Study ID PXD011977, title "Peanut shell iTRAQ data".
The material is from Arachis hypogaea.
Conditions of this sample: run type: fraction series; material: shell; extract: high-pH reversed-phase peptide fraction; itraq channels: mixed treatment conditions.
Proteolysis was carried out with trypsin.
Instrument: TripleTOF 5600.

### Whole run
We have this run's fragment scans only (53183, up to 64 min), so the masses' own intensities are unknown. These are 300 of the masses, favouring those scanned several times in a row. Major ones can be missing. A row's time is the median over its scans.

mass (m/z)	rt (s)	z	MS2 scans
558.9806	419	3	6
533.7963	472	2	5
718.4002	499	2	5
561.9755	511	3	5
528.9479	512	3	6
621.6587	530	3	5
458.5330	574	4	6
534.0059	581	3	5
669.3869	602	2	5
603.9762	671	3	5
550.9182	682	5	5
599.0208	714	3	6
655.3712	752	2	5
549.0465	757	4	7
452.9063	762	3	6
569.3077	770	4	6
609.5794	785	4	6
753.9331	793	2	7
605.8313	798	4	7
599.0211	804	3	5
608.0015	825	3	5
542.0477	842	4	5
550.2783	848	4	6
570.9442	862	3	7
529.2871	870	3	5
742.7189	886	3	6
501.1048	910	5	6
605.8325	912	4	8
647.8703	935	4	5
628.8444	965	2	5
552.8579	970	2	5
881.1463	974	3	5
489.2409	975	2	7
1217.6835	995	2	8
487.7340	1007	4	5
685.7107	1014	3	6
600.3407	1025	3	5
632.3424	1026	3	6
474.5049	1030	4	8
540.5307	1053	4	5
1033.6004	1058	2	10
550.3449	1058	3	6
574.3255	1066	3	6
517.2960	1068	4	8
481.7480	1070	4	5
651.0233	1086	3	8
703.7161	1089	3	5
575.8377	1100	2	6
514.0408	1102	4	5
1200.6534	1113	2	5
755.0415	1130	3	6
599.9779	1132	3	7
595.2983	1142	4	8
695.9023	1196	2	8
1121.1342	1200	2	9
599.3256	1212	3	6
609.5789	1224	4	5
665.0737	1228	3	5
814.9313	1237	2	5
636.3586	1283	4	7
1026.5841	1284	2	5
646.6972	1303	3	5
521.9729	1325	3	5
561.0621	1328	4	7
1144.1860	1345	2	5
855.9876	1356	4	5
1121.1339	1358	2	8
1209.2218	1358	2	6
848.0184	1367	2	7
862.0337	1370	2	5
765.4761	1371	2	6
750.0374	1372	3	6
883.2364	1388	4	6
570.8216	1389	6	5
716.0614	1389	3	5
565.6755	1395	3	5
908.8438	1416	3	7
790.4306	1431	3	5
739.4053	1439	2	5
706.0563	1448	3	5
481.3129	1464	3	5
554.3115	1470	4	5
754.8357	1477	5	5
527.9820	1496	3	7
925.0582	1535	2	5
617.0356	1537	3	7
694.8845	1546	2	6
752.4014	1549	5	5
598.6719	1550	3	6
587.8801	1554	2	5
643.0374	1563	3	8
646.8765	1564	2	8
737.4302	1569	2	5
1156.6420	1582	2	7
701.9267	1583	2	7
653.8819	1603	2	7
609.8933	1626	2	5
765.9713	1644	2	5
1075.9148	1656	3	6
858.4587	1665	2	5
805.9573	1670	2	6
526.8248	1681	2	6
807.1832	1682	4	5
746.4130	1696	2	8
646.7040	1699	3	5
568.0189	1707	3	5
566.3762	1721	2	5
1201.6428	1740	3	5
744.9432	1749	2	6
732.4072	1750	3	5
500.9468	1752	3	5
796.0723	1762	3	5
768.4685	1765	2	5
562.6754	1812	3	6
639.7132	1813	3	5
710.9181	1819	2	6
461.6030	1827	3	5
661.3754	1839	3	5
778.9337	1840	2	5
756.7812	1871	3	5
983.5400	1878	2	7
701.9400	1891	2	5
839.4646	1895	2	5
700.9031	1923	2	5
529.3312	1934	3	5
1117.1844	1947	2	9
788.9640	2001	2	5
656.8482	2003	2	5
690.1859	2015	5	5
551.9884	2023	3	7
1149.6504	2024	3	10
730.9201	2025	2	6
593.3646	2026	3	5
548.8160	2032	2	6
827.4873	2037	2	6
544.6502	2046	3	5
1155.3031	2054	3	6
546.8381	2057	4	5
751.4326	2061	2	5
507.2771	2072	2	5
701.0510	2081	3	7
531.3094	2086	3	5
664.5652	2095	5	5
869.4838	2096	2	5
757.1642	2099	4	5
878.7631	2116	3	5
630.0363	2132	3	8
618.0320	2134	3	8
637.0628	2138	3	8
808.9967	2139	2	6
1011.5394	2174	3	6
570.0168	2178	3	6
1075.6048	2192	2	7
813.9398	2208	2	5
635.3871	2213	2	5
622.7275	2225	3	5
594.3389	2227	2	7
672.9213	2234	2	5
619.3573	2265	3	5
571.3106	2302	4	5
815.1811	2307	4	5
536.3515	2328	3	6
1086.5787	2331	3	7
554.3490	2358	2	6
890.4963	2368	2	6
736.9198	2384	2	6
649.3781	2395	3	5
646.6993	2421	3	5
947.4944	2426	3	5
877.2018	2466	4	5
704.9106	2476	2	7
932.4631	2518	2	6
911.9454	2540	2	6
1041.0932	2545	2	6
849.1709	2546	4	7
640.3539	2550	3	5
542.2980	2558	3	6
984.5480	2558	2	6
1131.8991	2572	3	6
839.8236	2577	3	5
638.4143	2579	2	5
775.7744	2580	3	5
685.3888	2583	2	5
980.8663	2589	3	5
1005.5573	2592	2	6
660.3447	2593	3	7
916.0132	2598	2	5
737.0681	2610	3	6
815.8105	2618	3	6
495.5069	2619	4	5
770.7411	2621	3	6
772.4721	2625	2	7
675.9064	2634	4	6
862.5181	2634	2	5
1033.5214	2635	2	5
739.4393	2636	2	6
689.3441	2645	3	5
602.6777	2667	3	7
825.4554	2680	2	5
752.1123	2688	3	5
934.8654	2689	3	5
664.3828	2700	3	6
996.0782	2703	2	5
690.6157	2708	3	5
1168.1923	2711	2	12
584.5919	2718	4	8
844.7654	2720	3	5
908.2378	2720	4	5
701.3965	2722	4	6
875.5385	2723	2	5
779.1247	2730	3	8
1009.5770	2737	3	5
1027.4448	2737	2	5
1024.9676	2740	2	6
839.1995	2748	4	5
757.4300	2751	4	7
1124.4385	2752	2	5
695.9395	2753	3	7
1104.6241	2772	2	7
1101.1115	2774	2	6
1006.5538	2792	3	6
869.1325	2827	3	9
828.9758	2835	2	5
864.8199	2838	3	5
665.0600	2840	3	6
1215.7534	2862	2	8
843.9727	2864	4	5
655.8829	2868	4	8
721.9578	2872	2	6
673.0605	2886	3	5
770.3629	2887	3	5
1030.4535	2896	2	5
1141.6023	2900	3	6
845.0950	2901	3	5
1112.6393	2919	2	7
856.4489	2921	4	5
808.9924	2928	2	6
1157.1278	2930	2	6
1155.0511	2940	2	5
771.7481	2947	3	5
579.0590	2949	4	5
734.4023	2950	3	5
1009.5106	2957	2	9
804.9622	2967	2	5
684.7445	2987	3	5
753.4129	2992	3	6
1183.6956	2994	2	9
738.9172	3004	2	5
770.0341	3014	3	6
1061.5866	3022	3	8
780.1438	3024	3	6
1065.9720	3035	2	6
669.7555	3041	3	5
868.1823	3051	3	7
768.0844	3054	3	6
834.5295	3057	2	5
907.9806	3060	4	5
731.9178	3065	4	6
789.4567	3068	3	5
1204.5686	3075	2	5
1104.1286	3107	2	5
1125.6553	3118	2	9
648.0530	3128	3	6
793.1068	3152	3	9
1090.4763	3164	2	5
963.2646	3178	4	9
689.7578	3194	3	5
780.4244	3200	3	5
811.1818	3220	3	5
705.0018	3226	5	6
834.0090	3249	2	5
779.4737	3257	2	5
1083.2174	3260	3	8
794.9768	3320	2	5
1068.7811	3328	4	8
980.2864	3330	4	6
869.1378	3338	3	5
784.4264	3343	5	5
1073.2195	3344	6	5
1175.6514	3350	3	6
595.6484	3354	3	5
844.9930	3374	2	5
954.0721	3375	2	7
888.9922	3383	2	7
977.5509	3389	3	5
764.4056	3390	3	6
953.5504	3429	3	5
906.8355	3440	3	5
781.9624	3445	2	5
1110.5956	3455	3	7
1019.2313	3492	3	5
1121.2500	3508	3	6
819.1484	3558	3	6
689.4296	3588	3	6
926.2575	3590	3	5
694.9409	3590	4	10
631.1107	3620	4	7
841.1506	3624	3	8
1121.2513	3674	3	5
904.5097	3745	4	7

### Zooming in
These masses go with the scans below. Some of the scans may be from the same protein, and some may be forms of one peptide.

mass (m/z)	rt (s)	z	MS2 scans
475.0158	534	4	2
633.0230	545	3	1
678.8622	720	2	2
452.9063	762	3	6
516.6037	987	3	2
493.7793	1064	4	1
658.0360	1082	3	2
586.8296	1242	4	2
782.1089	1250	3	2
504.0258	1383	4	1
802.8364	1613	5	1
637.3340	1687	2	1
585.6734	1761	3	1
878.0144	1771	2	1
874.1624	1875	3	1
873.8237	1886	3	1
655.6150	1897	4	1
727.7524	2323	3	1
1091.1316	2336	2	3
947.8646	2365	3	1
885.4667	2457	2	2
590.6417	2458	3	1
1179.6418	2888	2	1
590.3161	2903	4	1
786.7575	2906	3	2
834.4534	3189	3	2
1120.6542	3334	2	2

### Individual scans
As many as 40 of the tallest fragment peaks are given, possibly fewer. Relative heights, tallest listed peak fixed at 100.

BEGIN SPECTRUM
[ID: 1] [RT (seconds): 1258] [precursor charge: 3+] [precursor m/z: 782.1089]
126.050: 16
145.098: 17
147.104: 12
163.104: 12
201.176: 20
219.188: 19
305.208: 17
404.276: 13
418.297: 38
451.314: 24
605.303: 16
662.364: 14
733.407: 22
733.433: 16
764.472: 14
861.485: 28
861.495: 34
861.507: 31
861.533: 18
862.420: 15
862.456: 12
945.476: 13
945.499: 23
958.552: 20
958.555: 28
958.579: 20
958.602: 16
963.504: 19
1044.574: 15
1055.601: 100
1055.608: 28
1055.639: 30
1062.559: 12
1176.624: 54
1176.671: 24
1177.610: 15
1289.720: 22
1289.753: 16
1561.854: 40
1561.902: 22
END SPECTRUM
Match: [iTRAQ8plex]-VEEAETVNIPPPPTDK[iTRAQ8plex] - almost certain
Peaks accounted for: 404.276 [b1+], 451.314 [y1+], 662.364 [b3+], 733.407 [b4+], 861.495 [y5+], 862.456 [b5+], 945.476 [b6-H2O+], 958.552 [y6+], 963.504 [b6+], 1055.601 [y7+], 1062.559 [b7+], 1176.624 [b8+]

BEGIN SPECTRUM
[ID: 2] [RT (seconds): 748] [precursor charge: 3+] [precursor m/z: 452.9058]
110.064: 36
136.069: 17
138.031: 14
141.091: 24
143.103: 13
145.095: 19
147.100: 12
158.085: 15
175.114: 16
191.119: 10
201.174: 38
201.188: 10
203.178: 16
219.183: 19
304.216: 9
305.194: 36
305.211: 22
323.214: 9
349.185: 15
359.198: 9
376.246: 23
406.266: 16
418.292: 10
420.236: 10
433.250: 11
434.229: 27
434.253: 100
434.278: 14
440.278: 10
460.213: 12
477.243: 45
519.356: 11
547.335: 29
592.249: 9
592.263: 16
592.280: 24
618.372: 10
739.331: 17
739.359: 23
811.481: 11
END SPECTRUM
Match: [iTRAQ8plex]-EIAFDQSSR - almost certain
Peaks accounted for: 305.211 [tag ion], 349.185 [y3+], 434.253 [b1+], 460.213 [y4-NH3+], 477.243 [y4+], 547.335 [b2+], 592.263 [y5+], 618.372 [b3+], 739.331 [y6+]

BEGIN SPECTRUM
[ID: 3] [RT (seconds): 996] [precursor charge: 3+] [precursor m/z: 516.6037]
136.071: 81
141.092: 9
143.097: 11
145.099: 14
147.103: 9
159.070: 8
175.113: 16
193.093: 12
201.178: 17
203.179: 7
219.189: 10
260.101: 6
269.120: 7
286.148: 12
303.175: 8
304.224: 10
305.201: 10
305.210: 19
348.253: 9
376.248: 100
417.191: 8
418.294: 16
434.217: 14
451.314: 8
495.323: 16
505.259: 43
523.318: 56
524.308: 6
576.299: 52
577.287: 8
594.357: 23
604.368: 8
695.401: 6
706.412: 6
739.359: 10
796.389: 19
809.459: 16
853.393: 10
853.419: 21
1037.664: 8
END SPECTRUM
Match: [iTRAQ8plex]-AFATGGYAAMQR - almost certain
Peaks accounted for: 286.148 [y2-NH3+], 303.175 [y2+], 348.253 [a1+], 376.248 [b1+], 417.191 [y3-NH3+], 434.217 [y3+], 495.323 [a2+], 505.259 [y4+], 523.318 [b2+], 576.299 [y5+], 594.357 [b3+], 695.401 [b4+], 739.359 [y6+], 796.389 [y7+], 809.459 [b6+], 853.393 [y8+]

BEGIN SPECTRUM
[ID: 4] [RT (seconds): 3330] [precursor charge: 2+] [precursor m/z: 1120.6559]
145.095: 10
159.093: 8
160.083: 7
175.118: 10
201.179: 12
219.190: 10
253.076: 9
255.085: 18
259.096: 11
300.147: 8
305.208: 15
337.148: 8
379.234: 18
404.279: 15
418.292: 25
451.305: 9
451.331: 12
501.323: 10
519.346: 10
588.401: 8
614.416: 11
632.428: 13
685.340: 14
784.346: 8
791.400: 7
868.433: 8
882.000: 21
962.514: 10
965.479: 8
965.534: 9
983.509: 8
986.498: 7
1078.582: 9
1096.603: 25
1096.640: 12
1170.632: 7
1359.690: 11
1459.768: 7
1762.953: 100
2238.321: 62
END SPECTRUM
Match: [iTRAQ8plex]-VPEPTVDETIQILRGLR - more likely than not
Peaks accounted for: 175.118 [y1+], 404.279 [b1+], 501.323 [y4+], 614.416 [y5+]

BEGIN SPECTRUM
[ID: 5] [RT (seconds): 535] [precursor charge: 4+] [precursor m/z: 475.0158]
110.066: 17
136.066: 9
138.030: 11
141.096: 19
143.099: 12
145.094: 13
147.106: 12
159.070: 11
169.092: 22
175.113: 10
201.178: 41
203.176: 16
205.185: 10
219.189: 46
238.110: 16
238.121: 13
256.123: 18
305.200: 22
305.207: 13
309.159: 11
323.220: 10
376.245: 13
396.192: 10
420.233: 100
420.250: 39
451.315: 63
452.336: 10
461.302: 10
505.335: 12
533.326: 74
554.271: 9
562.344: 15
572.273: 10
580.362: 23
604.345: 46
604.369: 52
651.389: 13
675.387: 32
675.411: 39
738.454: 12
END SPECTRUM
Match: [iTRAQ8plex]-DIAAPASASASAEK[iTRAQ8plex] - almost certain
Peaks accounted for: 420.233 [b1+], 451.315 [y1+], 505.335 [a2+], 533.326 [b2+], 562.344 [y2-H2O+], 580.362 [y2+], 604.369 [b3+], 651.389 [y3+], 675.387 [b4+]

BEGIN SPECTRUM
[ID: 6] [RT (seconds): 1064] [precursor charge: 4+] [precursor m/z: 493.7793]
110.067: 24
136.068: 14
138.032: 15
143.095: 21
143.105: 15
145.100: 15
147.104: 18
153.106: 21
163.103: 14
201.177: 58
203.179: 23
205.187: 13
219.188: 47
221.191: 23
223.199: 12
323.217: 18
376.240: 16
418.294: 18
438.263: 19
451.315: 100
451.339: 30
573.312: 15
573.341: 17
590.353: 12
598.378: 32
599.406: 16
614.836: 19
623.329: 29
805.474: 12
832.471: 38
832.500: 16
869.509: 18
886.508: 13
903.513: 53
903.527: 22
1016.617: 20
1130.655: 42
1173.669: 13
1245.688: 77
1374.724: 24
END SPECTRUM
Match: [iTRAQ8plex]-ERLEAINDEFK[iTRAQ8plex] - almost certain
Peaks accounted for: 451.315 [y1+], 573.341 [b2-NH3+], 590.353 [b2+], 598.378 [y2+], 614.836 [b8-NH3++], 623.329 [b8++], 832.471 [b4+], 886.508 [b5-NH3+], 903.513 [b5+], 1016.617 [b6+], 1130.655 [b7+], 1245.688 [b8+], 1374.724 [b9+]

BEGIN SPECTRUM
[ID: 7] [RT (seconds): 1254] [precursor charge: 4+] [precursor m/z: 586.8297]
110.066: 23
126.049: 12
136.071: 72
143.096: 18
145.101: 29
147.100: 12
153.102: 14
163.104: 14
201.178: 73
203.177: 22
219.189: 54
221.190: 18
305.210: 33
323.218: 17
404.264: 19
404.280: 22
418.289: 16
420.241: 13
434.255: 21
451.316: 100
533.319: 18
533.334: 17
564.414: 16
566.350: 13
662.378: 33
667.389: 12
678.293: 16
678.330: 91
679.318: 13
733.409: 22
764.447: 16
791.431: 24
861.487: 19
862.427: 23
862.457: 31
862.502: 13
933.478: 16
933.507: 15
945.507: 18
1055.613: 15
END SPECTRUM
The same neutral mass as scan 1, in a different charge state and at about the same time. The peaks in common include that scan's b1+, b3+, b4+, b5+, y1+, y5+ and y7+.
Match: [iTRAQ8plex]-VEEAETVNIPPPPTDK[iTRAQ8plex] - almost certain
Peaks accounted for: 404.280 [b1+], 451.316 [y1+], 533.319 [b2+], 566.350 [y2+], 662.378 [b3+], 667.389 [y3+], 733.409 [b4+], 764.447 [y4+], 861.487 [y5+], 862.457 [b5+], 1055.613 [y7+]

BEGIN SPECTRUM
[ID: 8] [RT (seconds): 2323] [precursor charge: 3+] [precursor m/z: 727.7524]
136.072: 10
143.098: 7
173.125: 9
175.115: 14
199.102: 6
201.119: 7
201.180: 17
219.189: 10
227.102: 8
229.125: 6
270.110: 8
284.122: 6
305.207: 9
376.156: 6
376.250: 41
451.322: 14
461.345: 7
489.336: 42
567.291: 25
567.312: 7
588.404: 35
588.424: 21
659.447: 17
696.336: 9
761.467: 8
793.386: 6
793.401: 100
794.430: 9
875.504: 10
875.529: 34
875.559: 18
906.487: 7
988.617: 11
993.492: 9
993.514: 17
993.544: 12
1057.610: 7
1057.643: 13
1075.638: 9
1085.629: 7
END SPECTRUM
Match: [iTRAQ8plex]-ALVATDLSISIPEGTYAR - almost certain
Peaks accounted for: 229.125 [y2-NH3+], 376.250 [b1+], 461.345 [a2+], 489.336 [b2+], 567.291 [y5+], 588.404 [b3+], 659.447 [b4+], 696.336 [y6+], 793.386 [y7+], 875.504 [b6+], 988.617 [b7+], 993.492 [y9+], 1057.610 [b8-H2O+], 1075.638 [b8+]

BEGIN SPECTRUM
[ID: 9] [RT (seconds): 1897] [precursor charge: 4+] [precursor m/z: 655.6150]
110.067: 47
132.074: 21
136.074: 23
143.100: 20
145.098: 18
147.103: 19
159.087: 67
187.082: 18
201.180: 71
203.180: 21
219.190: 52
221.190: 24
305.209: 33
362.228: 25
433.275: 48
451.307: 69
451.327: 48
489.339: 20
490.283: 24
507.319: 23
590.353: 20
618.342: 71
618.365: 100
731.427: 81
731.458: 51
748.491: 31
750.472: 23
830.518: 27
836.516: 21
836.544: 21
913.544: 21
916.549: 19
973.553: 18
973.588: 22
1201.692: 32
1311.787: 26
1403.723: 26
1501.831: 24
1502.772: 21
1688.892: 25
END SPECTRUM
Match: [iTRAQ8plex]-GAGQIVTWVSDPMHGNTIK[iTRAQ8plex] - almost certain
Peaks accounted for: 362.228 [b1+], 433.275 [b2+], 451.327 [y1+], 618.342 [b4+], 731.427 [b5+], 830.518 [b6+], 836.516 [y5+], 913.544 [b7-H2O+], 973.588 [y6+], 1403.723 [y10+], 1502.772 [y11+], 1688.892 [y12+]

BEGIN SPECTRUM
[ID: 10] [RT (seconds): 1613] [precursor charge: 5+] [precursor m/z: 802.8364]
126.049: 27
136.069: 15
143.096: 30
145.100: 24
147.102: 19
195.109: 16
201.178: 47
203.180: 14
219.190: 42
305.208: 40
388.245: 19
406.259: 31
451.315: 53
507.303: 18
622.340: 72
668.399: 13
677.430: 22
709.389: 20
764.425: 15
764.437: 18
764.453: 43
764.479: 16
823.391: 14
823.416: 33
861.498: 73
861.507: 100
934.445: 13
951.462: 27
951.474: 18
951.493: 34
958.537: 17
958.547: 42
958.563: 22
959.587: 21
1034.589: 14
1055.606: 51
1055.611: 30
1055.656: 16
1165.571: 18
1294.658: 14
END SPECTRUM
Against scan 1, this peptide measures about 1665.84 Da heavier. Shared peaks include that scan's y1+, y5+, y6+ and y7+.
Match: [iTRAQ8plex]-TTDSNQVDEPFK[iTRAQ8plex]VEEAETVNIPPPPTDK[iTRAQ8plex] - highly likely
Peaks accounted for: 406.259 [b1+], 451.315 [y1+], 507.303 [b2+], 622.340 [b3+], 677.430 [internal PFK[iTRAQ8plex]], 764.453 [y4+], 823.416 [b5+], 861.498 [y5+], 934.445 [b6-NH3+], 951.474 [b6+], 958.547 [y6+], 1034.589 [internal PFK[iTRAQ8plex]VEE], 1055.606 [y7+], 1165.571 [b8+]

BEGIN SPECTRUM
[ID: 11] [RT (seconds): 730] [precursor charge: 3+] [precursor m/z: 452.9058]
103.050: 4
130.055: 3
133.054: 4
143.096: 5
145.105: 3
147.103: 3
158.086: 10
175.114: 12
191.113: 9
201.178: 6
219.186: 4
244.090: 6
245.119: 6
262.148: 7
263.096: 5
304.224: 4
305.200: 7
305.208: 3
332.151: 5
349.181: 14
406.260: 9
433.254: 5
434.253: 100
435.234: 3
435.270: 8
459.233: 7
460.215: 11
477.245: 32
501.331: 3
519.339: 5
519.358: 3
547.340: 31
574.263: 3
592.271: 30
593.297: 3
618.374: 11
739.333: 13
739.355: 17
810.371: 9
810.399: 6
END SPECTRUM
The same precursor as scan 2 and at about the same time. The peaks in common include that scan's b1+, b2+, b3+, y3+, y4+, y5+ and y6+.
Match: [iTRAQ8plex]-EIAFDQSSR - almost certain
Peaks accounted for: 244.090 [internal DQ], 262.148 [y2+], 332.151 [y3-NH3+], 349.181 [y3+], 406.260 [a1+], 434.253 [b1+], 459.233 [y4-H2O+], 460.215 [y4-NH3+], 477.245 [y4+], 519.339 [a2+], 547.340 [b2+], 574.263 [y5-H2O+], 592.271 [y5+], 618.374 [b3+], 739.333 [y6+], 810.371 [y7+]

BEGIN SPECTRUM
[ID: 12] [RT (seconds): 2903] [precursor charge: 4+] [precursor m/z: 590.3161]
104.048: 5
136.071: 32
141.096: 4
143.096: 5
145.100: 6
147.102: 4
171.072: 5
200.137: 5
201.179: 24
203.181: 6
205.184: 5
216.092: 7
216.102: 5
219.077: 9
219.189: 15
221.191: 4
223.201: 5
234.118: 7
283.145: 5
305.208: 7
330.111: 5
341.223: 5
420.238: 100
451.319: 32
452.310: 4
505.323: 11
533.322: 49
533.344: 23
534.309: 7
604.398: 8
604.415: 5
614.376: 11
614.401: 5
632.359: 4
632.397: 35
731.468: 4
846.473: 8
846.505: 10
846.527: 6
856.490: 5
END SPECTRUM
Match: [iTRAQ8plex]-DLVVDMTNFYNQYK[iTRAQ8plex] - almost certain
Peaks accounted for: 420.238 [b1+], 451.319 [y1+], 505.323 [a2+], 533.322 [b2+], 604.398 [a3+], 614.376 [y2+], 632.397 [b3+], 731.468 [b4+], 846.473 [b5+], 856.490 [y4+]

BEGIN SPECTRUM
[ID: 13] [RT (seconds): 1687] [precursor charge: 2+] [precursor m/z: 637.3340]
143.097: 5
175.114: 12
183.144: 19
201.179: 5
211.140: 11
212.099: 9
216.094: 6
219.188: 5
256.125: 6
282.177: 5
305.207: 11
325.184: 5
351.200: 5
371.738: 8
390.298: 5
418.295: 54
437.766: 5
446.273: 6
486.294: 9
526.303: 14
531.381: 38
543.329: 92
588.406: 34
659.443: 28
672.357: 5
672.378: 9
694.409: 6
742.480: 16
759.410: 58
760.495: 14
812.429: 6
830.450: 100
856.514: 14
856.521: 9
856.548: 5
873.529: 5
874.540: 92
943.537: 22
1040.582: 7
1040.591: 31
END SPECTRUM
Match: no reliable match

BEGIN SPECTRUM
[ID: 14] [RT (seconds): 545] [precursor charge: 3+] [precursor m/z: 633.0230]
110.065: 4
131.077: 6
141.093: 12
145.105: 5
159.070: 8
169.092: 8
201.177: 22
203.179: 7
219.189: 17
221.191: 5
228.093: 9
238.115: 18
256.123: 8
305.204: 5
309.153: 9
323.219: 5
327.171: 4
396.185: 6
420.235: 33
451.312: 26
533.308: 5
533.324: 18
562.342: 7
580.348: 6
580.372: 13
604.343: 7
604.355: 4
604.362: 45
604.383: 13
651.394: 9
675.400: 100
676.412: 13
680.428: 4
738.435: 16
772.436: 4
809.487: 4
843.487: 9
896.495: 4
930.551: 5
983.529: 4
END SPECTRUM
The same neutral mass as scan 5, in a different charge state and at about the same time. The peaks in common include scan 5's b1+, b2+, b3+, b4+, y1+, y2+ and y3+.
Match: [iTRAQ8plex]-DIAAPASASASAEK[iTRAQ8plex] - almost certain
Peaks accounted for: 420.235 [b1+], 451.312 [y1+], 533.324 [b2+], 562.342 [y2-H2O+], 580.372 [y2+], 604.362 [b3+], 651.394 [y3+], 675.400 [b4+], 738.435 [y4+], 772.436 [b5+], 843.487 [b6+], 896.495 [y6+], 983.529 [b8-H2O+]

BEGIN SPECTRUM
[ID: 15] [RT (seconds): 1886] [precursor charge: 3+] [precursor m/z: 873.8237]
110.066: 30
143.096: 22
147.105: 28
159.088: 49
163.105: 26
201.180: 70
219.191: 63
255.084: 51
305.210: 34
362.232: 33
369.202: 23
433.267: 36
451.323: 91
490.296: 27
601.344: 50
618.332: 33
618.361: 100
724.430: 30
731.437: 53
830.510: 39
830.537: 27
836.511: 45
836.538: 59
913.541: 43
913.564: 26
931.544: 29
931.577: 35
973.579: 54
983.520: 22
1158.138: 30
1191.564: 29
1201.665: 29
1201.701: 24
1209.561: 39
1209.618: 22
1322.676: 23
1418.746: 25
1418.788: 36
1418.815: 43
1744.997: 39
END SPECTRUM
Same neutral mass as scan 9, in a different charge state and at about the same time. Recurring here: scan 9's b1+, b2+, b5+, b6+, y1+, y5+ and y6+.
Match: [iTRAQ8plex]-GAGQIVTWVSDPMHGNTIK[iTRAQ8plex] - almost certain
Peaks accounted for: 362.232 [b1+], 433.267 [b2+], 451.323 [y1+], 490.296 [b3+], 601.344 [y8++], 618.361 [b4+], 731.437 [b5+], 830.510 [b6+], 836.511 [y5+], 913.541 [b7-H2O+], 931.544 [b7+], 973.579 [y6+], 1201.665 [y8+], 1418.746 [b11+]

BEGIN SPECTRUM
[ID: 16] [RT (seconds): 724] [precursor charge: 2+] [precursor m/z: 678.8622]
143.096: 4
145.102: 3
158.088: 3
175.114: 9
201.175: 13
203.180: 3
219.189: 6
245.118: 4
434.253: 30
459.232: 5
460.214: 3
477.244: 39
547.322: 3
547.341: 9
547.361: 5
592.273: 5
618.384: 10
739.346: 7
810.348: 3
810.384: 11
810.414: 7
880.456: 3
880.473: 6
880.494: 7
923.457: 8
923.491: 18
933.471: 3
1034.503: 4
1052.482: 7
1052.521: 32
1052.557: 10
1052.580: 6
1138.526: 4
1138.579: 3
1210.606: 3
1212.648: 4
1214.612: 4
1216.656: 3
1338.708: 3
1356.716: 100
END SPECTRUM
Same neutral mass as scan 2, in a different charge state and at about the same time. Recurring here: that scan's b1+, b2+, b3+, y4+, y5+ and y6+.
Match: [iTRAQ8plex]-EIAFDQSSR - almost certain
Peaks accounted for: 434.253 [b1+], 459.232 [y4-H2O+], 460.214 [y4-NH3+], 477.244 [y4+], 547.341 [b2+], 592.273 [y5+], 618.384 [b3+], 739.346 [y6+], 810.384 [y7+], 880.473 [b5+], 923.457 [y8+], 1356.716 [p+]

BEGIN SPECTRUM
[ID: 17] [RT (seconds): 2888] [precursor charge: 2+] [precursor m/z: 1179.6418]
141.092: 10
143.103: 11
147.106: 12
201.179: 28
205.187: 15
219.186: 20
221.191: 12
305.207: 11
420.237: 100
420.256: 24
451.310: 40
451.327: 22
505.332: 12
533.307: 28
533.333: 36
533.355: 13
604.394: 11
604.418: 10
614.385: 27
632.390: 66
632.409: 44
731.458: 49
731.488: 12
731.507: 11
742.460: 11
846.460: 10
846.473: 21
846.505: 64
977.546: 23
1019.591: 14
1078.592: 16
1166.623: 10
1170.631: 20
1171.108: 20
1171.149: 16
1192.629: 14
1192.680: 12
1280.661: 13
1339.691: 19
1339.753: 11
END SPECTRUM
Same neutral mass as scan 12, in a different charge state and at about the same time. Shared peaks include scan 12's b1+, b2+, b3+, b4+, b5+, y1+ and y2+.
Match: [iTRAQ8plex]-DLVVDMTNFYNQYK[iTRAQ8plex] - almost certain
Peaks accounted for: 420.237 [b1+], 451.310 [y1+], 505.332 [a2+], 533.333 [b2+], 604.394 [a3+], 614.385 [y2+], 632.390 [b3+], 731.458 [b4+], 846.473 [b5+], 977.546 [b6+], 1078.592 [b7+], 1166.623 [y6+], 1170.631 [p-H2O++], 1171.108 [p-NH3++], 1192.629 [b8+], 1280.661 [y7+], 1339.691 [b9+]

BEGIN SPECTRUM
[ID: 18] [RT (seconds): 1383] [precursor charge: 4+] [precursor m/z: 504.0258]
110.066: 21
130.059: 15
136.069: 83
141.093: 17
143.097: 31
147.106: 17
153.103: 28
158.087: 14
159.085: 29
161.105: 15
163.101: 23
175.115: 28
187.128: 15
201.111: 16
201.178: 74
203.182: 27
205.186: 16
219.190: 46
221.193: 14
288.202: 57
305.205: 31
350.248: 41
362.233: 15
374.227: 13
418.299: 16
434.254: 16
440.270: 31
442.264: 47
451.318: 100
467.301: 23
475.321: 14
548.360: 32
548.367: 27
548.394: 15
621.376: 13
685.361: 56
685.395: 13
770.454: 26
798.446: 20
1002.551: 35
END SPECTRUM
Match: [iTRAQ8plex]-HWGIFGYDGQPK[iTRAQ8plex] - almost certain
Peaks accounted for: 442.264 [b1+], 451.318 [y1+], 548.367 [y2+], 685.361 [b3+], 770.454 [a4+], 798.446 [b4+], 1002.551 [b6+]

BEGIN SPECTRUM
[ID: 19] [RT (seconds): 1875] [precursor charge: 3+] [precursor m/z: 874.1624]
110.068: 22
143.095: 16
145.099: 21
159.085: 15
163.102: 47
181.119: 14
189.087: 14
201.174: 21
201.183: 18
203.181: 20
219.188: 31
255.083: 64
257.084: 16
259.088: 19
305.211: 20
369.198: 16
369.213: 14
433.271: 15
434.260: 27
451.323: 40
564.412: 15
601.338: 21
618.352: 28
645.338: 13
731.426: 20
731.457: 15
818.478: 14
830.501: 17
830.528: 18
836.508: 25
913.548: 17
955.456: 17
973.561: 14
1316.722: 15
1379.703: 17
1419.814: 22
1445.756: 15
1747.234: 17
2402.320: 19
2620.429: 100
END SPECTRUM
Match: [iTRAQ8plex]-GAGQIVTWVSDPMHGNTIK[iTRAQ8plex] via the M+1 peak - almost certain
Peaks accounted for: 305.211 [tag ion], 433.271 [b2+], 451.323 [y1+], 564.412 [y2+], 601.338 [y8++], 618.352 [b4+], 731.426 [b5+], 830.501 [b6+], 836.508 [y5+], 913.548 [b7-H2O+], 973.561 [y6+]

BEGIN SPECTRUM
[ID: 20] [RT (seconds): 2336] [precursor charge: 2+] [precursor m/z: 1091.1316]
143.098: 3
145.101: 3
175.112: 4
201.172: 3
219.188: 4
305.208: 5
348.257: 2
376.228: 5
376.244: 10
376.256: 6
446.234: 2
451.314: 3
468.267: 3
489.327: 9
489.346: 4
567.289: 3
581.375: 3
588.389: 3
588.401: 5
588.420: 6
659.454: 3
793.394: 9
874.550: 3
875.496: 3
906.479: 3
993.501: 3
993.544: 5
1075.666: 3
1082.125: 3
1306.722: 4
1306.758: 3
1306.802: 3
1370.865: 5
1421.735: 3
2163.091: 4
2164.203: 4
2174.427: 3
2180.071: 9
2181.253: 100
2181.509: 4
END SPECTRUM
The same neutral mass as scan 8, at another charge and at about the same time. Shared peaks include that scan's b1+, b2+, b3+, y5+, y7+ and y9+.
Match: [iTRAQ8plex]-ALVATDLSISIPEGTYAR - almost certain
Peaks accounted for: 348.257 [a1+], 376.244 [b1+], 489.327 [b2+], 567.289 [y5+], 588.401 [b3+], 793.394 [y7+], 906.479 [y8+], 993.501 [y9+], 1306.722 [y12+], 1421.735 [y13+]

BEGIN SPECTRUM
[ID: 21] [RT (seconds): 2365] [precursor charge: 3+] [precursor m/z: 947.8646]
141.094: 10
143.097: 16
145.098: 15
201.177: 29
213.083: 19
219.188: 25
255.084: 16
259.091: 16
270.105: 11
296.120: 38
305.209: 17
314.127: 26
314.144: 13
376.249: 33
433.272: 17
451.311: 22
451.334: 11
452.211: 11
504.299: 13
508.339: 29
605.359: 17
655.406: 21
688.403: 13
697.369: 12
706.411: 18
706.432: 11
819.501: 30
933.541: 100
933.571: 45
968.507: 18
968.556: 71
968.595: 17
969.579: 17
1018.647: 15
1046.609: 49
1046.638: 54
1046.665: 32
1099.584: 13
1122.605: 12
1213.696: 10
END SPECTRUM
Match: [iTRAQ8plex]-AGATTLNIPDTVGINMPSEFGK[iTRAQ8plex] - almost certain
Peaks accounted for: 376.249 [b1+], 433.272 [b2+], 451.311 [y1+], 504.299 [b3+], 508.339 [y2+], 605.359 [b4+], 655.406 [y3+], 688.403 [b5-H2O+], 706.411 [b5+], 819.501 [b6+], 933.541 [b7+], 1046.609 [b8+], 1099.584 [y7+]

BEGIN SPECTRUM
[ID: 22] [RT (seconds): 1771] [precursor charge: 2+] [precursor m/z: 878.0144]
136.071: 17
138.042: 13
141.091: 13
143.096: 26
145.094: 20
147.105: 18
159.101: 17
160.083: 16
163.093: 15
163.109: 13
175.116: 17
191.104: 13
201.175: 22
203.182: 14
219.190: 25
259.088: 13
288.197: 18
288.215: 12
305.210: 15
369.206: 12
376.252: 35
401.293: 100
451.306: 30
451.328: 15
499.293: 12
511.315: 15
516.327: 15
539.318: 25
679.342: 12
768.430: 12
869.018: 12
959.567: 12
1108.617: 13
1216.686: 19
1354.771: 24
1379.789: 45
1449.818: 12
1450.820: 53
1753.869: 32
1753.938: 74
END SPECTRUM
Match: [iTRAQ8plex]-AYTQSVATLN[Deamidated]LLR - about even
Peaks accounted for: 175.116 [y1+], 376.252 [b1+], 401.293 [y3+], 499.293 [y4-NH3+], 511.315 [a2+], 516.327 [y4+], 539.318 [b2+], 768.430 [b4+], 869.018 [p-H2O++], 1108.617 [b8-H2O+], 1216.686 [y11+], 1379.789 [y12+], 1449.818 [b11-H2O+]

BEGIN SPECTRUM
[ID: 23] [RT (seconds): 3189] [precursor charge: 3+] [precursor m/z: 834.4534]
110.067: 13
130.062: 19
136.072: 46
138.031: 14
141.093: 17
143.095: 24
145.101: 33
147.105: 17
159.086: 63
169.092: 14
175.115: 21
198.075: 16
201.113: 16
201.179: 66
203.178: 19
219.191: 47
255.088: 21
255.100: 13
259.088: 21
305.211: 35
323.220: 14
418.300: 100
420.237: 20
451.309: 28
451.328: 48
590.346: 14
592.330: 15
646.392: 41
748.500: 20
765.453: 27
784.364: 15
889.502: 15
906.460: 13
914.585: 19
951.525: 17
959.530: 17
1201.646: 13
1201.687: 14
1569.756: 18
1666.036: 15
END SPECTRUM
Match: [iTRAQ8plex]-LPMPSELEYWWANEK[iTRAQ8plex] - almost certain
Peaks accounted for: 418.300 [b1+], 451.309 [y1+], 646.392 [b3+], 765.453 [y4+], 951.525 [y5+], 959.530 [b6+], 1201.646 [b8+]

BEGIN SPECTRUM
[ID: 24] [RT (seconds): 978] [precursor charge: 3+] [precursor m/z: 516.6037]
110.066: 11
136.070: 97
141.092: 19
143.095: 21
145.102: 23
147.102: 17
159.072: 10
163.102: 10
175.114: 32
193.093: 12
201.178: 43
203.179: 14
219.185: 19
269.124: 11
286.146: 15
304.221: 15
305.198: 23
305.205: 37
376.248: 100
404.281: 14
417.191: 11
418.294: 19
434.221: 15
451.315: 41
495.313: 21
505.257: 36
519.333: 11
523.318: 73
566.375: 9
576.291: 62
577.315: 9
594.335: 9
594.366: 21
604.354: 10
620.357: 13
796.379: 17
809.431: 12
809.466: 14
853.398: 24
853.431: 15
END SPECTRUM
The same precursor as scan 3 and at about the same time. The peaks in common include that scan's b1+, b2+, b3+, y3+, y4+, y5+, y7+ and y8+.
Match: [iTRAQ8plex]-AFATGGYAAMQR - almost certain
Peaks accounted for: 286.146 [y2-NH3+], 376.248 [b1+], 417.191 [y3-NH3+], 434.221 [y3+], 505.257 [y4+], 523.318 [b2+], 576.291 [y5+], 594.366 [b3+], 796.379 [y7+], 809.431 [b6+], 853.398 [y8+]

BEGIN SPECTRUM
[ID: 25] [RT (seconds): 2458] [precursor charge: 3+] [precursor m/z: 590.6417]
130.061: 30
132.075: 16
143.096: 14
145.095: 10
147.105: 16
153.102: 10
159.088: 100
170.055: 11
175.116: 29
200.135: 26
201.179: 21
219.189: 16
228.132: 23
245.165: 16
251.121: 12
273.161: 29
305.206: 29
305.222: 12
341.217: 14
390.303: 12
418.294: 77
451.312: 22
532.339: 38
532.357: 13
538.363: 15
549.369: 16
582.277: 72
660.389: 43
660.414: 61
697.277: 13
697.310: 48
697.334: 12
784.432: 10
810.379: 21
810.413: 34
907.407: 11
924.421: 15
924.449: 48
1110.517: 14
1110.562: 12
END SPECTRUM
Match: [iTRAQ8plex]-INQWNLDFMER - almost certain
Peaks accounted for: 175.116 [y1+], 390.303 [a1+], 418.294 [b1+], 532.339 [b2+], 582.277 [y4+], 660.389 [b3+], 697.310 [y5+], 810.379 [y6+], 907.407 [y7-NH3+], 924.421 [y7+], 1110.517 [y8+]

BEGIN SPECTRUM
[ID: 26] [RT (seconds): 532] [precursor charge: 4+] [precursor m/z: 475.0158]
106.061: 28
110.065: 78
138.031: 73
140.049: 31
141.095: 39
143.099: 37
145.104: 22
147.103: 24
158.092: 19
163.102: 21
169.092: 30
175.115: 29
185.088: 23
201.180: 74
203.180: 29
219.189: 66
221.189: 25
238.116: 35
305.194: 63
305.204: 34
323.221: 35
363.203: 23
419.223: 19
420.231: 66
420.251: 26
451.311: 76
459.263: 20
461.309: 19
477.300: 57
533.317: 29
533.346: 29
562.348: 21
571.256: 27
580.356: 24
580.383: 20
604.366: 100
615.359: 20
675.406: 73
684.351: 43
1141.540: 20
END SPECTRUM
Same precursor as scan 5 and at about the same time. The peaks in common include that scan's b1+, b2+, b3+, y1+ and y2+.
Match: [iTRAQ8plex]-DIAAPASASASAEK[iTRAQ8plex] - highly likely
Peaks accounted for: 420.231 [b1+], 451.311 [y1+], 533.317 [b2+], 562.348 [y2-H2O+], 580.356 [y2+], 604.366 [b3+], 675.406 [b4+]

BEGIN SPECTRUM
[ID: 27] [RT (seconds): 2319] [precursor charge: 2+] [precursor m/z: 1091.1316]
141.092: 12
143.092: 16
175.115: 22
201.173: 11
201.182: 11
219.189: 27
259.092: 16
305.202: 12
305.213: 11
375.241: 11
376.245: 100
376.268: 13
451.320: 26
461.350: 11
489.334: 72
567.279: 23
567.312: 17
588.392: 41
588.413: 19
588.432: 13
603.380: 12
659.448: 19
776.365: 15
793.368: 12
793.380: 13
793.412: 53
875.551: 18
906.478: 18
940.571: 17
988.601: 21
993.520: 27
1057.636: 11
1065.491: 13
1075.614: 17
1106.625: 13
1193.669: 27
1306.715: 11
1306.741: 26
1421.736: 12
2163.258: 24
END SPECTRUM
The same precursor as scan 20 and at about the same time. Shared peaks include scan 20's b1+, b2+, b3+, y5+, y7+, y8+, y12+ and y13+.
Match: [iTRAQ8plex]-ALVATDLSISIPEGTYAR - almost certain
Peaks accounted for: 305.213 [tag ion], 376.245 [b1+], 489.334 [b2+], 567.279 [y5+], 588.392 [b3+], 659.448 [b4+], 776.365 [y7-NH3+], 793.380 [y7+], 906.478 [y8+], 988.601 [b7+], 1057.636 [b8-H2O+], 1075.614 [b8+], 1306.715 [y12+], 1421.736 [y13+]

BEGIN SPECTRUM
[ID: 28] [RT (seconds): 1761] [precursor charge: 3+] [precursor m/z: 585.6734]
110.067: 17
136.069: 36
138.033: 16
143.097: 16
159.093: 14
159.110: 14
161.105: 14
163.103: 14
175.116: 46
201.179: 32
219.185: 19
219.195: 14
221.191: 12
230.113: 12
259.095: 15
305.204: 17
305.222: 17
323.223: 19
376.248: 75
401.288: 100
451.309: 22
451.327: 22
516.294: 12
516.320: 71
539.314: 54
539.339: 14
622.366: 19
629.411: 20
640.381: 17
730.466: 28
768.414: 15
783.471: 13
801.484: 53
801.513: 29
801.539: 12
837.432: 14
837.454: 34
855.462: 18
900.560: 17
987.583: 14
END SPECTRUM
Match: [iTRAQ8plex]-AYTQSVATLN[Deamidated]LLR - almost certain
Peaks accounted for: 175.116 [y1+], 230.113 [internal TQ], 376.248 [b1+], 401.288 [y3+], 516.320 [y4+], 539.314 [b2+], 629.411 [y5+], 768.414 [b4+], 783.471 [y7-H2O+], 801.484 [y7+], 837.432 [b5-H2O+], 855.462 [b5+], 900.560 [y8+], 987.583 [y9+]

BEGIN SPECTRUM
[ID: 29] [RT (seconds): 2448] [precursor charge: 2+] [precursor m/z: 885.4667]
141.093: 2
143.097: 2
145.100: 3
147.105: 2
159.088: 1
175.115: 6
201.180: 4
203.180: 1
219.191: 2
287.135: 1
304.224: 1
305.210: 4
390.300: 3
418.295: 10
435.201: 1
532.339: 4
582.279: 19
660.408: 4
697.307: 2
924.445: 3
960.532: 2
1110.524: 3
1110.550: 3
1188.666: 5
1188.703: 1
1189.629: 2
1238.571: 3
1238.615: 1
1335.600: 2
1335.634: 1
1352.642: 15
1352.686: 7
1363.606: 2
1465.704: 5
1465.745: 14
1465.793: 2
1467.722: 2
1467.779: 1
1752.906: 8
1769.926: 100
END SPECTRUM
The same neutral mass as scan 25, at another charge and at about the same time. The peaks in common include scan 25's b1+, b2+, y4+, y5+ and y8+.
Match: [iTRAQ8plex]-INQWNLDFMER - almost certain
Peaks accounted for: 287.135 [y2-NH3+], 390.300 [a1+], 418.295 [b1+], 435.201 [y3+], 532.339 [b2+], 582.279 [y4+], 660.408 [b3+], 697.307 [y5+], 924.445 [y7+], 960.532 [b5+], 1110.524 [y8+], 1188.666 [b7+], 1238.571 [y9+], 1335.600 [y10-NH3+], 1352.642 [y10+], 1769.926 [p+]

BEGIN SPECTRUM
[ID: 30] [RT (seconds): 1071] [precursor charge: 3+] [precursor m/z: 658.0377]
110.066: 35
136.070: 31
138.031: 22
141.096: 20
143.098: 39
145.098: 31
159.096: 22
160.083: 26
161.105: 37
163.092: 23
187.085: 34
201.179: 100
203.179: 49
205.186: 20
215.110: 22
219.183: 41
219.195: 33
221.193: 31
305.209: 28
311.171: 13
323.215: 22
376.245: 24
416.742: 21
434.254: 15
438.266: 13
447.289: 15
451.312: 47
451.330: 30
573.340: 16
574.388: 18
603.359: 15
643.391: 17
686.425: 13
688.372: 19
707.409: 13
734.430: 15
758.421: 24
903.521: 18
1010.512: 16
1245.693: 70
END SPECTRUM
Same neutral mass as scan 6, in a different charge state and at about the same time. Shared peaks include scan 6's b5+, b8+ and y1+.
Match: [iTRAQ8plex]-ERLEAINDEFK[iTRAQ8plex] - almost certain
Peaks accounted for: 305.209 [tag ion], 416.742 [b4++], 434.254 [b1+], 451.312 [y1+], 573.340 [b2-NH3+], 686.425 [b3-NH3+], 903.521 [b5+], 1245.693 [b8+]

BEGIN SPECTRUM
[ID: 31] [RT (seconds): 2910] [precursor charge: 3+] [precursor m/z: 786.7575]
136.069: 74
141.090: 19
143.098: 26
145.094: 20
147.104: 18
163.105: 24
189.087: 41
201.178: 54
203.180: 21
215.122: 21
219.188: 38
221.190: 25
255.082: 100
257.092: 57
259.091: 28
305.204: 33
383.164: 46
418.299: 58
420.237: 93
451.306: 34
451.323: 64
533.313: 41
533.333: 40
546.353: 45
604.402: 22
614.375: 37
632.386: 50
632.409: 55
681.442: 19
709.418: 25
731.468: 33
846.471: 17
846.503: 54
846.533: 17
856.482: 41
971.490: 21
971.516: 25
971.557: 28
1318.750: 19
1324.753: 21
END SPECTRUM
The same neutral mass as scan 12, in a different charge state and at about the same time. Recurring here: scan 12's b1+, b2+, b3+, b4+, y1+, y2+ and y4+.
Match: [iTRAQ8plex]-DLVVDMTNFYNQYK[iTRAQ8plex] - almost certain
Peaks accounted for: 420.237 [b1+], 451.323 [y1+], 533.333 [b2+], 604.402 [a3+], 614.375 [y2+], 632.386 [b3+], 731.468 [b4+], 846.503 [b5+], 856.482 [y4+]

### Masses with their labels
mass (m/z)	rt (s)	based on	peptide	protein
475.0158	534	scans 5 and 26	[iTRAQ8plex]-DIAAPASASASAEK[iTRAQ8plex]	2-isopropylmalate synthase (A0A444XTV0)
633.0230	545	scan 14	[iTRAQ8plex]-DIAAPASASASAEK[iTRAQ8plex]	2-isopropylmalate synthase (A0A444XTV0)
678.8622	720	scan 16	[iTRAQ8plex]-EIAFDQSSR	RuBisCO large subunit-binding protein subunit alpha (A0A445E4X3)
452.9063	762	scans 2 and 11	[iTRAQ8plex]-EIAFDQSSR	RuBisCO large subunit-binding protein subunit alpha (A0A445E4X3)
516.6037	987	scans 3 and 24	[iTRAQ8plex]-AFATGGYAAMQR	Phospho-2-dehydro-3-deoxyheptonate aldolase (A0A445BAL3)
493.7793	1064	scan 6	[iTRAQ8plex]-ERLEAINDEFK[iTRAQ8plex]	Succinate dehydrogenase [ubiquinone] iron-sulfur subunit, mitochondrial (A0A444YT04)
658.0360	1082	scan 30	[iTRAQ8plex]-ERLEAINDEFK[iTRAQ8plex]	Succinate dehydrogenase [ubiquinone] iron-sulfur subunit, mitochondrial (A0A444YT04)
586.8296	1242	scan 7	[iTRAQ8plex]-VEEAETVNIPPPPTDK[iTRAQ8plex]	NAD(P)-binding domain-containing protein (A0A444X673)
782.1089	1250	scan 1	[iTRAQ8plex]-VEEAETVNIPPPPTDK[iTRAQ8plex]	NAD(P)-binding domain-containing protein (A0A444X673)
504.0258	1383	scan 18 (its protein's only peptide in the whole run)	[iTRAQ8plex]-HWGIFGYDGQPK[iTRAQ8plex]	glucan endo-1,3-beta-D-glucosidase (A0A445CSY3) (rests on one peptide)
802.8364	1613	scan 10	[iTRAQ8plex]-TTDSNQVDEPFK[iTRAQ8plex]VEEAETVNIPPPPTDK[iTRAQ8plex]	NAD(P)-binding domain-containing protein (A0A444X673)
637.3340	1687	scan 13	not assigned	-
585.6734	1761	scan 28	[iTRAQ8plex]-AYTQSVATLN[Deamidated]LLR	Phospho-2-dehydro-3-deoxyheptonate aldolase (A0A445BAL3)
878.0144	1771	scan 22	[iTRAQ8plex]-AYTQSVATLN[Deamidated]LLR (uncertain)	Phospho-2-dehydro-3-deoxyheptonate aldolase (A0A445BAL3), if the peptide is right
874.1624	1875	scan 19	[iTRAQ8plex]-GAGQIVTWVSDPMHGNTIK[iTRAQ8plex] via the M+1 peak	Phospho-2-dehydro-3-deoxyheptonate aldolase (A0A445BAL3)
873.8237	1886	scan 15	[iTRAQ8plex]-GAGQIVTWVSDPMHGNTIK[iTRAQ8plex]	Phospho-2-dehydro-3-deoxyheptonate aldolase (A0A445BAL3)
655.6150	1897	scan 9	[iTRAQ8plex]-GAGQIVTWVSDPMHGNTIK[iTRAQ8plex]	Phospho-2-dehydro-3-deoxyheptonate aldolase (A0A445BAL3)
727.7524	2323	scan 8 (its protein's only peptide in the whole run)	[iTRAQ8plex]-ALVATDLSISIPEGTYAR	Deoxyuridine 5'-triphosphate nucleotidohydrolase (A0A445C6R4) (rests on one peptide)
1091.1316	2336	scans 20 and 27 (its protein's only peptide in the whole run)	[iTRAQ8plex]-ALVATDLSISIPEGTYAR	Deoxyuridine 5'-triphosphate nucleotidohydrolase (A0A445C6R4) (rests on one peptide)
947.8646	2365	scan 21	[iTRAQ8plex]-AGATTLNIPDTVGINMPSEFGK[iTRAQ8plex]	2-isopropylmalate synthase (A0A444XTV0)
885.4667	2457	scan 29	[iTRAQ8plex]-INQWNLDFMER	Phospho-2-dehydro-3-deoxyheptonate aldolase (A0A445BAL3)
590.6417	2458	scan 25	[iTRAQ8plex]-INQWNLDFMER	Phospho-2-dehydro-3-deoxyheptonate aldolase (A0A445BAL3)
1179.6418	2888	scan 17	[iTRAQ8plex]-DLVVDMTNFYNQYK[iTRAQ8plex]	Succinate dehydrogenase [ubiquinone] iron-sulfur subunit, mitochondrial (A0A444YT04)
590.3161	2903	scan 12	[iTRAQ8plex]-DLVVDMTNFYNQYK[iTRAQ8plex]	Succinate dehydrogenase [ubiquinone] iron-sulfur subunit, mitochondrial (A0A444YT04)
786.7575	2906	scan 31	[iTRAQ8plex]-DLVVDMTNFYNQYK[iTRAQ8plex]	Succinate dehydrogenase [ubiquinone] iron-sulfur subunit, mitochondrial (A0A444YT04)
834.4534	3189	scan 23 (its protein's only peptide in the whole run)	[iTRAQ8plex]-LPMPSELEYWWANEK[iTRAQ8plex]	MORN repeat-containing protein (A0A445BWB3) (rests on one peptide)
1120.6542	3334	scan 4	[iTRAQ8plex]-VPEPTVDETIQILRGLR (uncertain)	-

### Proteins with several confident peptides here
- Scans 1, 7 and 10: 2 peptides of NAD(P)-binding domain-containing protein (Ahy_B10g104655, A0A444X673). These scans cover residues 31-58 of its 314 residues.
- Scans 3, 9, 15, 19, 24, 25, 28 and 29: 4 peptides of Phospho-2-dehydro-3-deoxyheptonate aldolase (Ahy_A10g050833, A0A445BAL3). These scans cover residues 208-243 and 408-426 of its 523 residues. Scan 22 may belong here too.
- Scans 5, 14, 21 and 26: 2 peptides of 2-isopropylmalate synthase (Ahy_B09g099473, A0A444XTV0). These scans cover residues 244-265 and 622-635 of its 710 residues.
- Scans 6, 12, 17, 30 and 31: 2 peptides of Succinate dehydrogenase [ubiquinone] iron-sulfur subunit, mitochondrial (Ahy_B06g084911, A0A444YT04). These scans cover residues 142-155 and 233-243 of its 277 residues.